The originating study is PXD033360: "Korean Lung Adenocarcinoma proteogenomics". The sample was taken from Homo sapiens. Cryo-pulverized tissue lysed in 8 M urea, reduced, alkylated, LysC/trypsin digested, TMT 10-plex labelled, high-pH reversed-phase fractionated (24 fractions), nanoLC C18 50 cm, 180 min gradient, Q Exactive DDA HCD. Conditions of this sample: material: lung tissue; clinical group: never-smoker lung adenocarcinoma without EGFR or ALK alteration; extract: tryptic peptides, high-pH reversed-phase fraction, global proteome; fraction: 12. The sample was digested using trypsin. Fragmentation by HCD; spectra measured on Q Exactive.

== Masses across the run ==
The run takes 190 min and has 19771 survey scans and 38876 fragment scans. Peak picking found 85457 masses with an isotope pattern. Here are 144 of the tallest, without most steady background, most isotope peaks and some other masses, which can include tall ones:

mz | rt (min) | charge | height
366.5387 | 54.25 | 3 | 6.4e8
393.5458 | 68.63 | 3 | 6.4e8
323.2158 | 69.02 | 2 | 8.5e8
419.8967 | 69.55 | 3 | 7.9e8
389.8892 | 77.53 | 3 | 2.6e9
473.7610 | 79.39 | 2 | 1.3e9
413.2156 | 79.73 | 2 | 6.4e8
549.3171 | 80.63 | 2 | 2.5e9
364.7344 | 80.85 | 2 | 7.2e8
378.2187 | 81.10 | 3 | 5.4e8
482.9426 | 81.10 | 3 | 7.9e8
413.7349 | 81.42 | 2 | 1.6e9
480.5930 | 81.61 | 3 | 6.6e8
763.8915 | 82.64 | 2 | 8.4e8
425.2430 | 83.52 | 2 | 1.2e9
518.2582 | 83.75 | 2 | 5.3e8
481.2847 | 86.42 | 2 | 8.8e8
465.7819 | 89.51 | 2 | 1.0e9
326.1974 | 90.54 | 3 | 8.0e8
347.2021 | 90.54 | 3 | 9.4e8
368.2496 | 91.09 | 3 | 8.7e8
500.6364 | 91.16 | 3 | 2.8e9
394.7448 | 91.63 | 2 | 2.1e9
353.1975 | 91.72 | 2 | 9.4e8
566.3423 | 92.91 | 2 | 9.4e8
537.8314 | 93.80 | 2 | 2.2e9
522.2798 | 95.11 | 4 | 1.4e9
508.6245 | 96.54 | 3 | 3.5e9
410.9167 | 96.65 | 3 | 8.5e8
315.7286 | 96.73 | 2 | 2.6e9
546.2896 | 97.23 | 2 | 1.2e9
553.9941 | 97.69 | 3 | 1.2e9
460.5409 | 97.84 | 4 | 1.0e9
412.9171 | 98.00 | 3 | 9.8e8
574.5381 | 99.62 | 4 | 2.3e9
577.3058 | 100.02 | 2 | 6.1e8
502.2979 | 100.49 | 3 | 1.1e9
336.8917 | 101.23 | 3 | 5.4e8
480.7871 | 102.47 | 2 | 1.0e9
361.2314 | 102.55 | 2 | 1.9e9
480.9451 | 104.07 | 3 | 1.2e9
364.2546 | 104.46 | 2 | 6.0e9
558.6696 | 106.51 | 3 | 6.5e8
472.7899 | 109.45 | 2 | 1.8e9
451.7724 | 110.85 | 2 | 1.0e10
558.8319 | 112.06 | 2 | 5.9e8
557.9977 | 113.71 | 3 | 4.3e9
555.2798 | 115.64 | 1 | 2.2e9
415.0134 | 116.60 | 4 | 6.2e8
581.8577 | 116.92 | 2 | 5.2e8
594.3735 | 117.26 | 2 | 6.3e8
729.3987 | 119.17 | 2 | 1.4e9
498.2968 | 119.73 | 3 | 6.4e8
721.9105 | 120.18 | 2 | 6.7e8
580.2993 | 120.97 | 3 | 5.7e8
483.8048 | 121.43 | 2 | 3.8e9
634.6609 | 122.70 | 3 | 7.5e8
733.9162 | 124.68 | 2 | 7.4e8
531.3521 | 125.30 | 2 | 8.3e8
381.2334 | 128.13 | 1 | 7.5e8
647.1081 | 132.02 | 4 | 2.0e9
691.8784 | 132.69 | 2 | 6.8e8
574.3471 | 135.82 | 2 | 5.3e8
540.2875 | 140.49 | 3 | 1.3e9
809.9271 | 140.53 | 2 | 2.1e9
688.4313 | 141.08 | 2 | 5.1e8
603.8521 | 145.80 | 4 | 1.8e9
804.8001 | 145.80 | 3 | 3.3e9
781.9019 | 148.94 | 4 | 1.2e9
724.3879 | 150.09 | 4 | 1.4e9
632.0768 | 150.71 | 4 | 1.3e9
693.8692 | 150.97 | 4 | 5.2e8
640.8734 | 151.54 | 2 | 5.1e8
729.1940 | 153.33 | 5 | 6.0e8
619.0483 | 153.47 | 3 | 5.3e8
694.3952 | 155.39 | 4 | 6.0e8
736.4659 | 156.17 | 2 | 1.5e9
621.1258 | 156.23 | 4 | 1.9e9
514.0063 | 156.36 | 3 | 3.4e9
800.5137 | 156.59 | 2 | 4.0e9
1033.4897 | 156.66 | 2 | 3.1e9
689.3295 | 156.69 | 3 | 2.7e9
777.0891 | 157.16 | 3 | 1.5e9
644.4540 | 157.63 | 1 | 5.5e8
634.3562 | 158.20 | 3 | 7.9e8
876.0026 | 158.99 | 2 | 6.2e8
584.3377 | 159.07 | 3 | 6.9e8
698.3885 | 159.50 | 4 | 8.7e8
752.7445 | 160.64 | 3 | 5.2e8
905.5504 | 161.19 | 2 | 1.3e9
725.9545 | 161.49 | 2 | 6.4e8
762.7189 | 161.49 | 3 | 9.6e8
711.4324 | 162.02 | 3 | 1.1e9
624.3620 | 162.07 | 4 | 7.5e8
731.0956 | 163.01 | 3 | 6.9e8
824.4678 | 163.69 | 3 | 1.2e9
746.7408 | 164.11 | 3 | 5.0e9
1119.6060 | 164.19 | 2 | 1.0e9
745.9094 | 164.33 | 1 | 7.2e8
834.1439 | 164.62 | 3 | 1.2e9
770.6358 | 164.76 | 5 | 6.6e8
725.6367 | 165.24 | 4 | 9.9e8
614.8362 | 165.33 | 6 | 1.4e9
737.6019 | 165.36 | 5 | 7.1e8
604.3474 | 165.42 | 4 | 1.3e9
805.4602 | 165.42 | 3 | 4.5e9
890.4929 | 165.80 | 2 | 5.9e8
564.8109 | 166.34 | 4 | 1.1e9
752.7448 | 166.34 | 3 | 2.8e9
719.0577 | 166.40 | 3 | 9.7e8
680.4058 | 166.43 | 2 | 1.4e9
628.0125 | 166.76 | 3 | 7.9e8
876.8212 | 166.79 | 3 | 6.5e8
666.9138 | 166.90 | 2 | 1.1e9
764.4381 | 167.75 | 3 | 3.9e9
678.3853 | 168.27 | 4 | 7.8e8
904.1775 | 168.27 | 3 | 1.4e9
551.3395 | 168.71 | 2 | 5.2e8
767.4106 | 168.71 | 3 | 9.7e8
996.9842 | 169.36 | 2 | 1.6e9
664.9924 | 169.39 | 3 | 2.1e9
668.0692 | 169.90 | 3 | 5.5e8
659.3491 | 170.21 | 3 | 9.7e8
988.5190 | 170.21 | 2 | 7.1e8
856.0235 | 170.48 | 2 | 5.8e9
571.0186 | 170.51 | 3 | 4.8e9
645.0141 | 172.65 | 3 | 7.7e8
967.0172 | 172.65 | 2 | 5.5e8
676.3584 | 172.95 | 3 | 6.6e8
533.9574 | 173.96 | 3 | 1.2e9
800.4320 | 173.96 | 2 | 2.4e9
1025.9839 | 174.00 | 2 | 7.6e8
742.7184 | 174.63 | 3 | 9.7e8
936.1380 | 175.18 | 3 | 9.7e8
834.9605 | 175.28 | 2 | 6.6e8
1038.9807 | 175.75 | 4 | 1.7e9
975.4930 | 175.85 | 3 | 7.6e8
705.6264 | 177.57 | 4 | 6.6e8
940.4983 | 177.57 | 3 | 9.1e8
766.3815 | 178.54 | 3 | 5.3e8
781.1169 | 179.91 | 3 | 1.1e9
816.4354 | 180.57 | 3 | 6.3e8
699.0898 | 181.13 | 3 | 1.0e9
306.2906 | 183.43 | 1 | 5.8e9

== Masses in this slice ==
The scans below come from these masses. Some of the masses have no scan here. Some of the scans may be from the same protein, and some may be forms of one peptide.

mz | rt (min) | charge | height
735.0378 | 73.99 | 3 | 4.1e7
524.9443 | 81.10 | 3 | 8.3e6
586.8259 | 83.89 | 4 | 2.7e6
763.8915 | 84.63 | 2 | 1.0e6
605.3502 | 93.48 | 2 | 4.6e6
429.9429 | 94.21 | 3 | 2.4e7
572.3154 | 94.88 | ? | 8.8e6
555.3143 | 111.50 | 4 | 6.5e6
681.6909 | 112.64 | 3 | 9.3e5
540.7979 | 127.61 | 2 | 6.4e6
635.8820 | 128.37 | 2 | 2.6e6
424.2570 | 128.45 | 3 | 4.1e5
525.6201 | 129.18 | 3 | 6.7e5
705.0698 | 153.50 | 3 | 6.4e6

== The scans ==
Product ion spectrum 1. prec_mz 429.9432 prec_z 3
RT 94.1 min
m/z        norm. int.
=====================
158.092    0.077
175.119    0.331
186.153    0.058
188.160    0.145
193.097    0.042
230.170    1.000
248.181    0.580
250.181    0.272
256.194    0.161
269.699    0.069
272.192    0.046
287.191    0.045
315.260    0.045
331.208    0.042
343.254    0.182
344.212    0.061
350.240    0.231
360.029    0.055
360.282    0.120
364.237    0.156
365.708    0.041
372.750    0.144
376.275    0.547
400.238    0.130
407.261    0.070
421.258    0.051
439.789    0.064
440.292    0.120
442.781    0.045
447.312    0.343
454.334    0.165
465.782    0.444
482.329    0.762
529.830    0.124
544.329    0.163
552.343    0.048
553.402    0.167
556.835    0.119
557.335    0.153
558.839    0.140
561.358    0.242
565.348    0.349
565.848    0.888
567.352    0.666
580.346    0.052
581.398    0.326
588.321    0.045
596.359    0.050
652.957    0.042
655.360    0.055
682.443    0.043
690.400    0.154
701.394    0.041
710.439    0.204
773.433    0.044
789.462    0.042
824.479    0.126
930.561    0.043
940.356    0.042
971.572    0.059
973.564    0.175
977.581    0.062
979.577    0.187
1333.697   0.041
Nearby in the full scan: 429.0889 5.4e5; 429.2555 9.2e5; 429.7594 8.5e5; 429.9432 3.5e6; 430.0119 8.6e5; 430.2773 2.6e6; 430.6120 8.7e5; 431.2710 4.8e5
Sequence: [TMT6plex]-LRVENAK[TMT6plex] (confident, 99%)
Source protein: Aminoacyl tRNA synthase complex-interacting multifunctional protein 1 (AIMP1, Q12904)
Peak annotations: [(230.170, "cleaved tag"), (250.181, "b2^2"), (315.260, "a1"), (343.254, "b1"), (364.237, "b4^2"), (376.275, "y1"), (421.258, "b5^2"), (447.312, "y2"), (482.329, "b2-NH3"), (544.329, "y3-NH3"), (561.358, "y3"), (581.398, "b3-NH3"), (690.400, "y4"), (710.439, "b4-NH3"), (789.462, "y5"), (824.479, "b5-NH3")]

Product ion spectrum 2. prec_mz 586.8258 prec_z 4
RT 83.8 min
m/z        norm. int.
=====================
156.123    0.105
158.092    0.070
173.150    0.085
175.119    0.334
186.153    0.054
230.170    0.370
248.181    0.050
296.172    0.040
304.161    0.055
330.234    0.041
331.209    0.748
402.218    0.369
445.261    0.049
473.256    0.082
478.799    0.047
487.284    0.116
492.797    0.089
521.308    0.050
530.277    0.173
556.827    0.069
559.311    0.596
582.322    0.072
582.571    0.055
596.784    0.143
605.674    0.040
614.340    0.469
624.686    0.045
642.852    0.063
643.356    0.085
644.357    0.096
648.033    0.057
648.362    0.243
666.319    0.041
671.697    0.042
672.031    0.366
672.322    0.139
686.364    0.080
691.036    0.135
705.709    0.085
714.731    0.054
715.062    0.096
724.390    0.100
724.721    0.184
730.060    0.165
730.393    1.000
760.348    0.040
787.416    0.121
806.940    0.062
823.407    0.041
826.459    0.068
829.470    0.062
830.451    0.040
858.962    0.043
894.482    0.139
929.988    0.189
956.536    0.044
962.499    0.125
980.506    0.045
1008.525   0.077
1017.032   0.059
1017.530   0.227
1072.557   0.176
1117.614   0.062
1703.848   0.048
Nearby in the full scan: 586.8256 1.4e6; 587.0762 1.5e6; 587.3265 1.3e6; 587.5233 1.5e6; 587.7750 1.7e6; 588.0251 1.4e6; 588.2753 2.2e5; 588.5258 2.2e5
Sequence: [TMT6plex]-GDAGPK[TMT6plex]GADGSP[Oxidation]GK[TMT6plex]DGVR (likely, 70%)
Source protein: Collagen alpha-1(I) chain (COL1A1, P02452), if the peptide is right
Peak annotations: [(158.092, "y1-NH3"), (175.119, "y1"), (230.170, "cleaved tag"), (331.209, "y3"), (402.218, "b2"), (445.261, "a3"), (473.256, "b3"), (487.284, "y7^2"), (492.797, "b6^2"), (521.308, "b7^2"), (530.277, "b4"), (556.827, "b8^2"), (559.311, "y9^2"), (582.322, "p-H2O^4"), (582.571, "p-NH3^4"), (605.674, "y14^3"), (614.340, "b9^2"), (624.686, "y15^3"), (642.852, "b10^2"), (643.356, "b10^2 M+1"), (648.362, "y16^3"), (672.031, "b15^3"), (686.364, "b11^2"), (691.036, "b16^3"), (956.536, "y7-NH3"), (1117.614, "y9")]

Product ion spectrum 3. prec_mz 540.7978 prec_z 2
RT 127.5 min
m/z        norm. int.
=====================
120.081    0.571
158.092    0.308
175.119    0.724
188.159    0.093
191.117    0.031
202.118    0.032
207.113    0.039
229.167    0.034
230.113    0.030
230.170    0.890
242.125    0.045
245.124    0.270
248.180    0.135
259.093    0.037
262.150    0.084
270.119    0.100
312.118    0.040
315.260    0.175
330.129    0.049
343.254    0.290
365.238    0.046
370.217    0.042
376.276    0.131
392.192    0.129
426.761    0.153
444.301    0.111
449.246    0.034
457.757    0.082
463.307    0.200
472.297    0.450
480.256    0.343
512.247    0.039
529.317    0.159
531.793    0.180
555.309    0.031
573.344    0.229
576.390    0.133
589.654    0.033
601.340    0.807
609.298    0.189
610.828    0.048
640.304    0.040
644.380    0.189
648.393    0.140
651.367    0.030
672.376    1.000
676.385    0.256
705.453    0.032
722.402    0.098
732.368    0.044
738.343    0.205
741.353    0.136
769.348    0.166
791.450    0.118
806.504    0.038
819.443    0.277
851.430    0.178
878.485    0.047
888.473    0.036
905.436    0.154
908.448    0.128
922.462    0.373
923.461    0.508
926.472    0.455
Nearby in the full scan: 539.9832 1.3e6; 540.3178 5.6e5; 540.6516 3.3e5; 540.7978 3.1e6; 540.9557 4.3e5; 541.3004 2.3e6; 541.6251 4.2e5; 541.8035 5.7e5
Sequence: [TMT6plex]-LEEAFSR (confident, 99%)
Source protein: Leucine zipper protein 1 (LUZP1, Q86V48)
Peak annotations: [(120.081, "immonium F"), (158.092, "y1-NH3"), (175.119, "y1"), (230.170, "cleaved tag"), (245.124, "y2-NH3"), (259.093, "internal EE"), (262.150, "y2"), (312.118, "internal EEA-H2O"), (315.260, "a1"), (330.129, "internal EEA"), (343.254, "b1"), (392.192, "y3-NH3"), (444.301, "a2"), (472.297, "b2"), (480.256, "y4"), (531.793, "p-H2O^2"), (573.344, "a3"), (601.340, "b3"), (609.298, "y5"), (644.380, "a4"), (672.376, "b4"), (738.343, "y6"), (791.450, "a5"), (819.443, "b5"), (888.473, "b6-H2O")]

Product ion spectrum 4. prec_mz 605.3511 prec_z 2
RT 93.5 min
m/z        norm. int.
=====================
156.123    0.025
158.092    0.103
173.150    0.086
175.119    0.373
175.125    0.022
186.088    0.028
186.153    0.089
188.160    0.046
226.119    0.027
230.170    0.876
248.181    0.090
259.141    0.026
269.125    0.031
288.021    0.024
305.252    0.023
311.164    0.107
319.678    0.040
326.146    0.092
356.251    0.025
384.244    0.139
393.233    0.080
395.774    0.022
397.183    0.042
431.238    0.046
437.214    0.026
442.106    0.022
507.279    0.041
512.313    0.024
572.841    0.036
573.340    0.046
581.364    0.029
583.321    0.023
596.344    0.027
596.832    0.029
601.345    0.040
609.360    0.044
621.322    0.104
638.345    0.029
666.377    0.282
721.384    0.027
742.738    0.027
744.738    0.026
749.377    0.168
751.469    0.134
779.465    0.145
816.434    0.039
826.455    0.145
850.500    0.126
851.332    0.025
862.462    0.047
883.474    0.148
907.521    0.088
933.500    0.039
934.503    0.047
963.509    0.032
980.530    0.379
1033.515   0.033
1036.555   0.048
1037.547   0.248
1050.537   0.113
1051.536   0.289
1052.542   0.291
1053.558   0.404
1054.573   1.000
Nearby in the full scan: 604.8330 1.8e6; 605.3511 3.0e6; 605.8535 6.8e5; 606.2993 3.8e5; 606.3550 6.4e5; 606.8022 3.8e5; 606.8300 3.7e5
Sequence: [TMT6plex]-PGPQGIAGQR (confident, 98%)
Source protein: Collagen alpha-1(I) chain (COL1A1, P02452) (or a close relative)
Peak annotations: [(158.092, "y1-NH3"), (175.119, "y1"), (230.170, "cleaved tag"), (356.251, "a2"), (384.244, "b2"), (431.238, "y4"), (581.364, "a4"), (596.344, "p-H2O^2"), (596.832, "p-NH3^2"), (601.345, "y6"), (609.360, "b4"), (666.377, "b5"), (751.469, "a6"), (779.465, "b6"), (826.455, "y8"), (850.500, "b7"), (883.474, "y9"), (907.521, "b8")]

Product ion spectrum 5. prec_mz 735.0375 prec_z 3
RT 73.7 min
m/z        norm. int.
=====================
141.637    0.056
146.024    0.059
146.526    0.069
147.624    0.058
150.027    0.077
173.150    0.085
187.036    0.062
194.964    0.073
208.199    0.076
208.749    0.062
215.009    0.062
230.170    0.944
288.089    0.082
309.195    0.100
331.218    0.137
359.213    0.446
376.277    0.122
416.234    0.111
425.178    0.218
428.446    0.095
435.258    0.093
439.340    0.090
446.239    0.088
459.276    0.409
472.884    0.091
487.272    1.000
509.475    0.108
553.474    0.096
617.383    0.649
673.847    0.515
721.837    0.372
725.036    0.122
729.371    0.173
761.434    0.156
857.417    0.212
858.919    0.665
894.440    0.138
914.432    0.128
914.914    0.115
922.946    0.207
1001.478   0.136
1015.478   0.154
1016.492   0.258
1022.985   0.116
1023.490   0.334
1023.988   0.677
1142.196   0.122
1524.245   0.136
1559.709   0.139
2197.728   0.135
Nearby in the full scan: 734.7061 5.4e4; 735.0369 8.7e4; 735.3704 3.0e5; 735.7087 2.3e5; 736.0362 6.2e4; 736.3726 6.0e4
Sequence: [TMT6plex]-EGAP[Oxidation]GAEGSP[Oxidation]GRDGSP[Oxidation]GAK[TMT6plex] (likely, 70%)
Source protein: Collagen alpha-1(I) chain (COL1A1, P02452), if the peptide is right
Peak annotations: [(230.170, "cleaved tag"), (309.195, "y4^2"), (331.218, "a1"), (359.213, "b1"), (376.277, "y1"), (416.234, "b2"), (459.276, "a3"), (487.272, "b3"), (617.383, "y4"), (673.847, "y12^2"), (721.837, "b13^2"), (729.371, "p-NH3^3"), (761.434, "y6"), (857.417, "b7"), (858.919, "y16^2"), (894.440, "y17^2"), (914.432, "b8"), (922.946, "y18^2"), (1001.478, "b9")]

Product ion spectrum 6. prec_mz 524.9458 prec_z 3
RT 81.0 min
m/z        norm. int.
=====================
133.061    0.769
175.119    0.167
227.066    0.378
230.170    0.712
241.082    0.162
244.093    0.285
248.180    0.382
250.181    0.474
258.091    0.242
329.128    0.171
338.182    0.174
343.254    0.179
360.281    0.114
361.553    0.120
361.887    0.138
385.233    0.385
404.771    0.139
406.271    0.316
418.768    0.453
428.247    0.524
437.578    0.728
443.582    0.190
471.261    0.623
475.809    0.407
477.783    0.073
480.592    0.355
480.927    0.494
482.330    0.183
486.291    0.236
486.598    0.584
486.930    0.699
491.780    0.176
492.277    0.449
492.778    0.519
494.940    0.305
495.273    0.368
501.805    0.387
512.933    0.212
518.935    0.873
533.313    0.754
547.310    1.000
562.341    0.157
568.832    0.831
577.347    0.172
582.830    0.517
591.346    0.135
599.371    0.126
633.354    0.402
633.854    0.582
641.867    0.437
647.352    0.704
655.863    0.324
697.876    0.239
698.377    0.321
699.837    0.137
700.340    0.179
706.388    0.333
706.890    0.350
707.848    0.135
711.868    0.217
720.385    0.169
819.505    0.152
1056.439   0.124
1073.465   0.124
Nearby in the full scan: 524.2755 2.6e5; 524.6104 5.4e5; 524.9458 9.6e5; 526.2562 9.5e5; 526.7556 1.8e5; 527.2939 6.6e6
Sequence: [TMT6plex]-LRPTRPC[Carbamidomethyl]AEEN via the M+1 peak (confident, 99%)
Source protein: Leucine zipper protein 1 (LUZP1, Q86V48)
Peak annotations: [(133.061, "y1"), (230.170, "cleaved tag"), (244.093, "y2-H2O"), (250.181, "b2^2"), (329.128, "internal PC[Carbamidomethyl]A"), (343.254, "b1"), (418.768, "b5-NH3^2"), (475.809, "b6^2"), (482.330, "b2-NH3"), (518.935, "p-NH3^3"), (547.310, "b7-NH3^2"), (582.830, "b8-NH3^2"), (591.346, "b8^2"), (647.352, "b9-NH3^2"), (655.863, "b9^2"), (711.868, "b10-NH3^2"), (720.385, "b10^2"), (1056.439, "y9-NH3"), (1073.465, "y9")]

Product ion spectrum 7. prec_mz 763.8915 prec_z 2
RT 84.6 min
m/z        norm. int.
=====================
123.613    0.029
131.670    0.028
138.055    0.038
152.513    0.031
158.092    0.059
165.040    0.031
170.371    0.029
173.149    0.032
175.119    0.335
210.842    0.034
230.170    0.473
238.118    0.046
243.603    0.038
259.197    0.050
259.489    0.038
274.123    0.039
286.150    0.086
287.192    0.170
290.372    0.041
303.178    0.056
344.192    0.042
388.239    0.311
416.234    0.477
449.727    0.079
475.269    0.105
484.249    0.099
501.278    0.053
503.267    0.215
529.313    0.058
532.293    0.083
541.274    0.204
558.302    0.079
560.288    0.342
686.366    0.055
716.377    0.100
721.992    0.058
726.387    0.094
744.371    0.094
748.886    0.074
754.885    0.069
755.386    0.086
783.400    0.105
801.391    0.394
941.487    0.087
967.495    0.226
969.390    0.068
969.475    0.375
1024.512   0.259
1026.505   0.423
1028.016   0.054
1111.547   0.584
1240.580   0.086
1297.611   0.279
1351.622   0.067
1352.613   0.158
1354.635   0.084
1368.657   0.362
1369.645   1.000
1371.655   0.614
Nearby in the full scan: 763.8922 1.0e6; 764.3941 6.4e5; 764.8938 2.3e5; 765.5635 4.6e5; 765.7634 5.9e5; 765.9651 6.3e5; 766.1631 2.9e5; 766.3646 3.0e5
Sequence: [TMT6plex]-GESGPSGPAGPTGAR (confident, 99%)
Source protein: Collagen alpha-1(I) chain (COL1A1, P02452)
Peak annotations: [(158.092, "y1-NH3"), (175.119, "y1"), (230.170, "cleaved tag"), (259.197, "a1"), (286.150, "y3-NH3"), (287.192, "b1"), (303.178, "y3"), (388.239, "a2"), (416.234, "b2"), (475.269, "a3"), (484.249, "y11^2"), (501.278, "y5"), (503.267, "b3"), (532.293, "a4"), (541.274, "y6-NH3"), (558.302, "y6"), (560.288, "b4"), (716.377, "a6"), (726.387, "y8"), (744.371, "b6"), (754.885, "p-H2O^2"), (755.386, "p-NH3^2"), (801.391, "b7"), (941.487, "a9"), (967.495, "y11"), (969.475, "b9"), (1024.512, "y12"), (1026.505, "b10"), (1111.547, "y13"), (1240.580, "y14")]

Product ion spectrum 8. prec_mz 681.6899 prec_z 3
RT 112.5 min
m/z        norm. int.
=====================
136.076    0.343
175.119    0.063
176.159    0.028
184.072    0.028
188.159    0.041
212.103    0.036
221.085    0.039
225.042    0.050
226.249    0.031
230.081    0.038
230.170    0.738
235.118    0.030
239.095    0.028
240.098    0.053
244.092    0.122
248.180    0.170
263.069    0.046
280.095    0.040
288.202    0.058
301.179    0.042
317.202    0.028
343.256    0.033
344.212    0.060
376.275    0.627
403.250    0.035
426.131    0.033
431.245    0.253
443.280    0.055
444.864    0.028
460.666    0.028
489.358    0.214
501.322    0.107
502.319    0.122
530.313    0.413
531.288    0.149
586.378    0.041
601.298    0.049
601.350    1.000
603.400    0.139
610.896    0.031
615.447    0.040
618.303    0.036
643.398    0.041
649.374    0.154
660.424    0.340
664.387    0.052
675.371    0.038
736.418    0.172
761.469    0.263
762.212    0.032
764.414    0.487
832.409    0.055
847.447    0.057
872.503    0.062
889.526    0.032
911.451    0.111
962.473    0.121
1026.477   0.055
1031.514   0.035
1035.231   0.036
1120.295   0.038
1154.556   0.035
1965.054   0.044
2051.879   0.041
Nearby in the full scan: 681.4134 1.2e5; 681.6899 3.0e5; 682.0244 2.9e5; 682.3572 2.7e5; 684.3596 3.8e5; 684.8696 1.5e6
Sequence: [TMT6plex]-NSVAYM[Oxidation]DQQTGNLK[TMT6plex] (confident, 99%)
Source protein: Collagen alpha-1(I) chain (COL1A1, P02452)
Peak annotations: [(136.076, "immonium Y"), (230.170, "cleaved tag"), (244.092, "internal DQ"), (263.069, "internal M[Oxidation]D"), (344.212, "b1"), (376.275, "y1"), (403.250, "a2"), (426.131, "internal YM[Oxidation]D"), (431.245, "b2"), (489.358, "y2"), (502.319, "a3"), (530.313, "b3"), (586.378, "y3-NH3"), (601.350, "b4"), (603.400, "y3"), (643.398, "y4-NH3"), (660.424, "y4"), (736.418, "a5"), (761.469, "y5"), (764.414, "b5"), (847.447, "b6-CH4SO"), (872.503, "y6-NH3"), (889.526, "y6"), (911.451, "b6"), (962.473, "b7-CH4SO"), (1026.477, "b7")]

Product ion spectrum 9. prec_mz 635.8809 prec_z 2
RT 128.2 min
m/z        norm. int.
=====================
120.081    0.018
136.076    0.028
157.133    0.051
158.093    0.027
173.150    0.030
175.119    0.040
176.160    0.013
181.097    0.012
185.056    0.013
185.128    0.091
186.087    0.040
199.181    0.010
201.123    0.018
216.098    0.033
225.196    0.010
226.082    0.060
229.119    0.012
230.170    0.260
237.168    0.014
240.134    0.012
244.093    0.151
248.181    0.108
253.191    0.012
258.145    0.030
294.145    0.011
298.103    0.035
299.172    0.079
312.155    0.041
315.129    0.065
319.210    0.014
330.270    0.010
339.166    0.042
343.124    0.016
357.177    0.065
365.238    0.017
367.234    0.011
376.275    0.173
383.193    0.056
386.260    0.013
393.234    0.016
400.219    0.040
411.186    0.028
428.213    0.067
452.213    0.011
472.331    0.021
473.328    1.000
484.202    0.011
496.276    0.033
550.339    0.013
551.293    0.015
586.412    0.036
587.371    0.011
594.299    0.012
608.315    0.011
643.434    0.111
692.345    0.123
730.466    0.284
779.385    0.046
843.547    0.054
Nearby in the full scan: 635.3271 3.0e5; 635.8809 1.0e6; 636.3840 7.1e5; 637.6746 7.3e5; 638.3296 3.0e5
Sequence: LANELSGLPK[TMT6plex] (confident, 99%)
Source protein: Polypeptide N-acetylgalactosaminyltransferase 12 (GALNT12, Q8IXK2)
Peak annotations: [(157.133, "a2"), (158.093, "internal AN-CO"), (185.128, "b2"), (186.087, "internal AN"), (201.123, "internal LS"), (216.098, "internal NE-CO"), (226.082, "internal NE-H2O"), (230.170, "cleaved tag"), (240.134, "internal LSG-H2O"), (244.093, "internal NE"), (258.145, "internal LSG"), (299.172, "b3"), (315.129, "internal ANE"), (339.166, "internal NEL-H2O"), (357.177, "internal NEL"), (376.275, "y1"), (400.219, "a4"), (411.186, "b4-NH3"), (428.213, "b4"), (473.328, "y2"), (586.412, "y3"), (643.434, "y4"), (730.466, "y5"), (843.547, "y6")]

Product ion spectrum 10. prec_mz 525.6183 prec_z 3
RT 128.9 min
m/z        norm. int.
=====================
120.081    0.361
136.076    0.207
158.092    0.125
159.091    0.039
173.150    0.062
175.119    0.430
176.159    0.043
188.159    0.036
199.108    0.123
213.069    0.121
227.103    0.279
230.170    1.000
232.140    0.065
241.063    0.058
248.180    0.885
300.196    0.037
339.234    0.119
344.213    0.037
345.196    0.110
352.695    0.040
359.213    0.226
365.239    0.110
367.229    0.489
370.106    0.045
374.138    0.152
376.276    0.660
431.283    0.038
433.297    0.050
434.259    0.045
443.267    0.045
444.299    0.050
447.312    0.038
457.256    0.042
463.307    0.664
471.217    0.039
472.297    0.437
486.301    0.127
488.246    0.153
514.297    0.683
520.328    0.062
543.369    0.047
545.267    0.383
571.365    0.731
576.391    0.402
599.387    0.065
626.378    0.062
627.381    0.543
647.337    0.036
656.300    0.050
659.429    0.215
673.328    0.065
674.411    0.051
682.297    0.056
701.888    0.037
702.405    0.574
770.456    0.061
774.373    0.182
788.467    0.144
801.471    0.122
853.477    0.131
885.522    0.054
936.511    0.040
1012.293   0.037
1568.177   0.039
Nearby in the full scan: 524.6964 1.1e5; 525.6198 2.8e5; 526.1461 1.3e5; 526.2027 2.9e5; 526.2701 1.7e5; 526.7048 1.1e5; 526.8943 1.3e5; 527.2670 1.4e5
Sequence: [TMT6plex]-EIVMVTQGPSER (confident, 99%)
Source protein: Liprin-beta-2 (PPFIBP2, Q8ND30)
Peak annotations: [(158.092, "y1-NH3"), (175.119, "y1"), (230.170, "cleaved tag"), (359.213, "b1"), (443.267, "internal IVMV"), (444.299, "a2"), (471.217, "y4-NH3"), (472.297, "b2"), (488.246, "y4"), (543.369, "a3"), (545.267, "y5"), (571.365, "b3"), (656.300, "y6-NH3"), (673.328, "y6"), (674.411, "a4"), (702.405, "b4"), (774.373, "y7"), (801.471, "b5")]

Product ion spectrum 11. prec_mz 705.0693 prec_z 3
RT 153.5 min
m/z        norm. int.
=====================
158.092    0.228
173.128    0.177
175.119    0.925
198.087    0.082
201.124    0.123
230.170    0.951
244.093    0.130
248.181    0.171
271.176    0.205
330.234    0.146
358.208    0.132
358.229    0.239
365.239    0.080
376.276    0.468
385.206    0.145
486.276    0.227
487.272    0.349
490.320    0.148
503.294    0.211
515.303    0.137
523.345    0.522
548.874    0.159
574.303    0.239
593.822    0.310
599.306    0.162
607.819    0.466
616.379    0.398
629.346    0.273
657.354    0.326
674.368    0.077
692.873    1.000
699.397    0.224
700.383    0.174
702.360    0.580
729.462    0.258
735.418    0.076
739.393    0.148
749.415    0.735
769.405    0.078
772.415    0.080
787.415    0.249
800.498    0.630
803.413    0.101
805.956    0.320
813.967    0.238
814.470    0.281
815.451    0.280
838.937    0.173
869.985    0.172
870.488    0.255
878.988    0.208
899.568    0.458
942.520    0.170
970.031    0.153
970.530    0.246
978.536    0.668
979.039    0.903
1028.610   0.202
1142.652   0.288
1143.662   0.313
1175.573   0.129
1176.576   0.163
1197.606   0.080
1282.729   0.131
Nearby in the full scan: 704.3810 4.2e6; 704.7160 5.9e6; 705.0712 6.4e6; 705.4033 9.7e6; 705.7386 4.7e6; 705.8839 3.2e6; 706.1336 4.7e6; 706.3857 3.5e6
Sequence: [TMT6plex]-QESQLRNEVAILQSLR (confident, 99%)
Source protein: Serine/threonine-protein kinase D2 (PRKD2, Q9BZL6)
Peak annotations: [(158.092, "y1-NH3"), (173.128, "internal SL-CO"), (175.119, "y1"), (201.124, "internal SL"), (230.170, "cleaved tag"), (244.093, "internal NE"), (271.176, "y2-NH3"), (330.234, "a1"), (358.208, "y3-NH3"), (358.229, "b1"), (486.276, "b6^2"), (487.272, "b2"), (503.294, "y4"), (574.303, "b3"), (599.306, "b8-NH3^2"), (607.819, "b8^2"), (616.379, "y5"), (657.354, "b9^2"), (674.368, "a4"), (692.873, "b10^2"), (699.397, "p-NH3^3"), (702.360, "b4"), (729.462, "y6"), (749.415, "b11^2"), (800.498, "y7"), (805.956, "b12^2"), (813.967, "y14^2"), (814.470, "y14^2 M+1"), (815.451, "b5"), (869.985, "b13^2"), (870.488, "b13^2 M+1"), (899.568, "y8"), (1028.610, "y9"), (1142.652, "y10"), (1143.662, "y10 M+1"), (1197.606, "b8-NH3")]

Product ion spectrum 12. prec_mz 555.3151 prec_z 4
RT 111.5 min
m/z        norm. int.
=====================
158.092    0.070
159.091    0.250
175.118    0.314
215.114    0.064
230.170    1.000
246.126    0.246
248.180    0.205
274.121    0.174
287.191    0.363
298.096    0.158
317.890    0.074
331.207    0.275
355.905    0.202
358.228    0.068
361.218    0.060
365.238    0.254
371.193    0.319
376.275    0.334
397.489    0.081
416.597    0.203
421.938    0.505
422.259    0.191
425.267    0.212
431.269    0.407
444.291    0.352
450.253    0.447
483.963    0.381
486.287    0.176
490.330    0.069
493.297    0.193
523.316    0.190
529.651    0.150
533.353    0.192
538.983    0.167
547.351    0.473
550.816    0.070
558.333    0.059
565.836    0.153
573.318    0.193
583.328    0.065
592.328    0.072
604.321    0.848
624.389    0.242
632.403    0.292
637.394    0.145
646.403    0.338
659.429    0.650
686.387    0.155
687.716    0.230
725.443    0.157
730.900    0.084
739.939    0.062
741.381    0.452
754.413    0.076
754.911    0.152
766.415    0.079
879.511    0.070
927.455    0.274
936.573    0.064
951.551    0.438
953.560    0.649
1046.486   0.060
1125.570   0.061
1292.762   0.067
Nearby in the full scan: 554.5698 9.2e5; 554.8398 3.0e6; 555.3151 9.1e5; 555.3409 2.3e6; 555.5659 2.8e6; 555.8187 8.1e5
Sequence: [TMT6plex]-QQSIAGSADSK[TMT6plex]PIDVSR via the M+1 peak (likely, 65%)
Source protein: Aminoacyl tRNA synthase complex-interacting multifunctional protein 1 (AIMP1, Q12904), if the peptide is right
Peak annotations: [(158.092, "y1-NH3"), (175.118, "y1"), (230.170, "cleaved tag"), (358.228, "b1"), (361.218, "y3"), (486.287, "b2"), (565.836, "y8^2"), (573.318, "b3"), (686.387, "y6"), (730.900, "y12^2"), (766.415, "b11^2")]

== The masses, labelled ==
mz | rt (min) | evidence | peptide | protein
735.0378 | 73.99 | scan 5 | [TMT6plex]-EGAP[Oxidation]GAEGSP[Oxidation]GRDGSP[Oxidation]GAK[TMT6plex] (uncertain) | COL1A1, if the peptide is right
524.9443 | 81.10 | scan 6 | [TMT6plex]-LRPTRPC[Carbamidomethyl]AEEN via the M+1 peak | LUZP1
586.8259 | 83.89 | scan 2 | [TMT6plex]-GDAGPK[TMT6plex]GADGSP[Oxidation]GK[TMT6plex]DGVR (uncertain) | COL1A1, if the peptide is right
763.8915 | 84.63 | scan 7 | [TMT6plex]-GESGPSGPAGPTGAR | COL1A1
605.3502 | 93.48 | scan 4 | [TMT6plex]-PGPQGIAGQR | COL1A1 (or a close relative)
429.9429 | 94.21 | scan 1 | [TMT6plex]-LRVENAK[TMT6plex] | AIMP1
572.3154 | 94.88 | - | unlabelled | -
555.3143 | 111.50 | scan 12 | [TMT6plex]-QQSIAGSADSK[TMT6plex]PIDVSR via the M+1 peak (uncertain) | AIMP1, if the peptide is right
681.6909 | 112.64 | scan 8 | [TMT6plex]-NSVAYM[Oxidation]DQQTGNLK[TMT6plex] | COL1A1
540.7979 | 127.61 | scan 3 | [TMT6plex]-LEEAFSR | LUZP1
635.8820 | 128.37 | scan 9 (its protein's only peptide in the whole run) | LANELSGLPK[TMT6plex] | GALNT12 (rests on one peptide)
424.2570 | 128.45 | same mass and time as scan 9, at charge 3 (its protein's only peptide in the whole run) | LANELSGLPK[TMT6plex] | GALNT12 (rests on one peptide)
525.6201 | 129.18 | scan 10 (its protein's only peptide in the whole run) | [TMT6plex]-EIVMVTQGPSER | PPFIBP2 (rests on one peptide)
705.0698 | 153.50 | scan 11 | [TMT6plex]-QESQLRNEVAILQSLR | PRKD2

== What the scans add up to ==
- Scans 3 and 6: 2 peptides of Leucine zipper protein 1 (LUZP1, Q86V48). These scans cover residues 123-129 and 1066-1076 of its 1076 residues.
- Scans 4, 7 and 8: 3 peptides of Collagen alpha-1(I) chain (COL1A1, P02452). These scans cover residues 782-796, 949-958 and 1372-1385 of its 1464 residues. 1 of the peptides could also come from a close relative. Scans 2 and 5 may belong here too.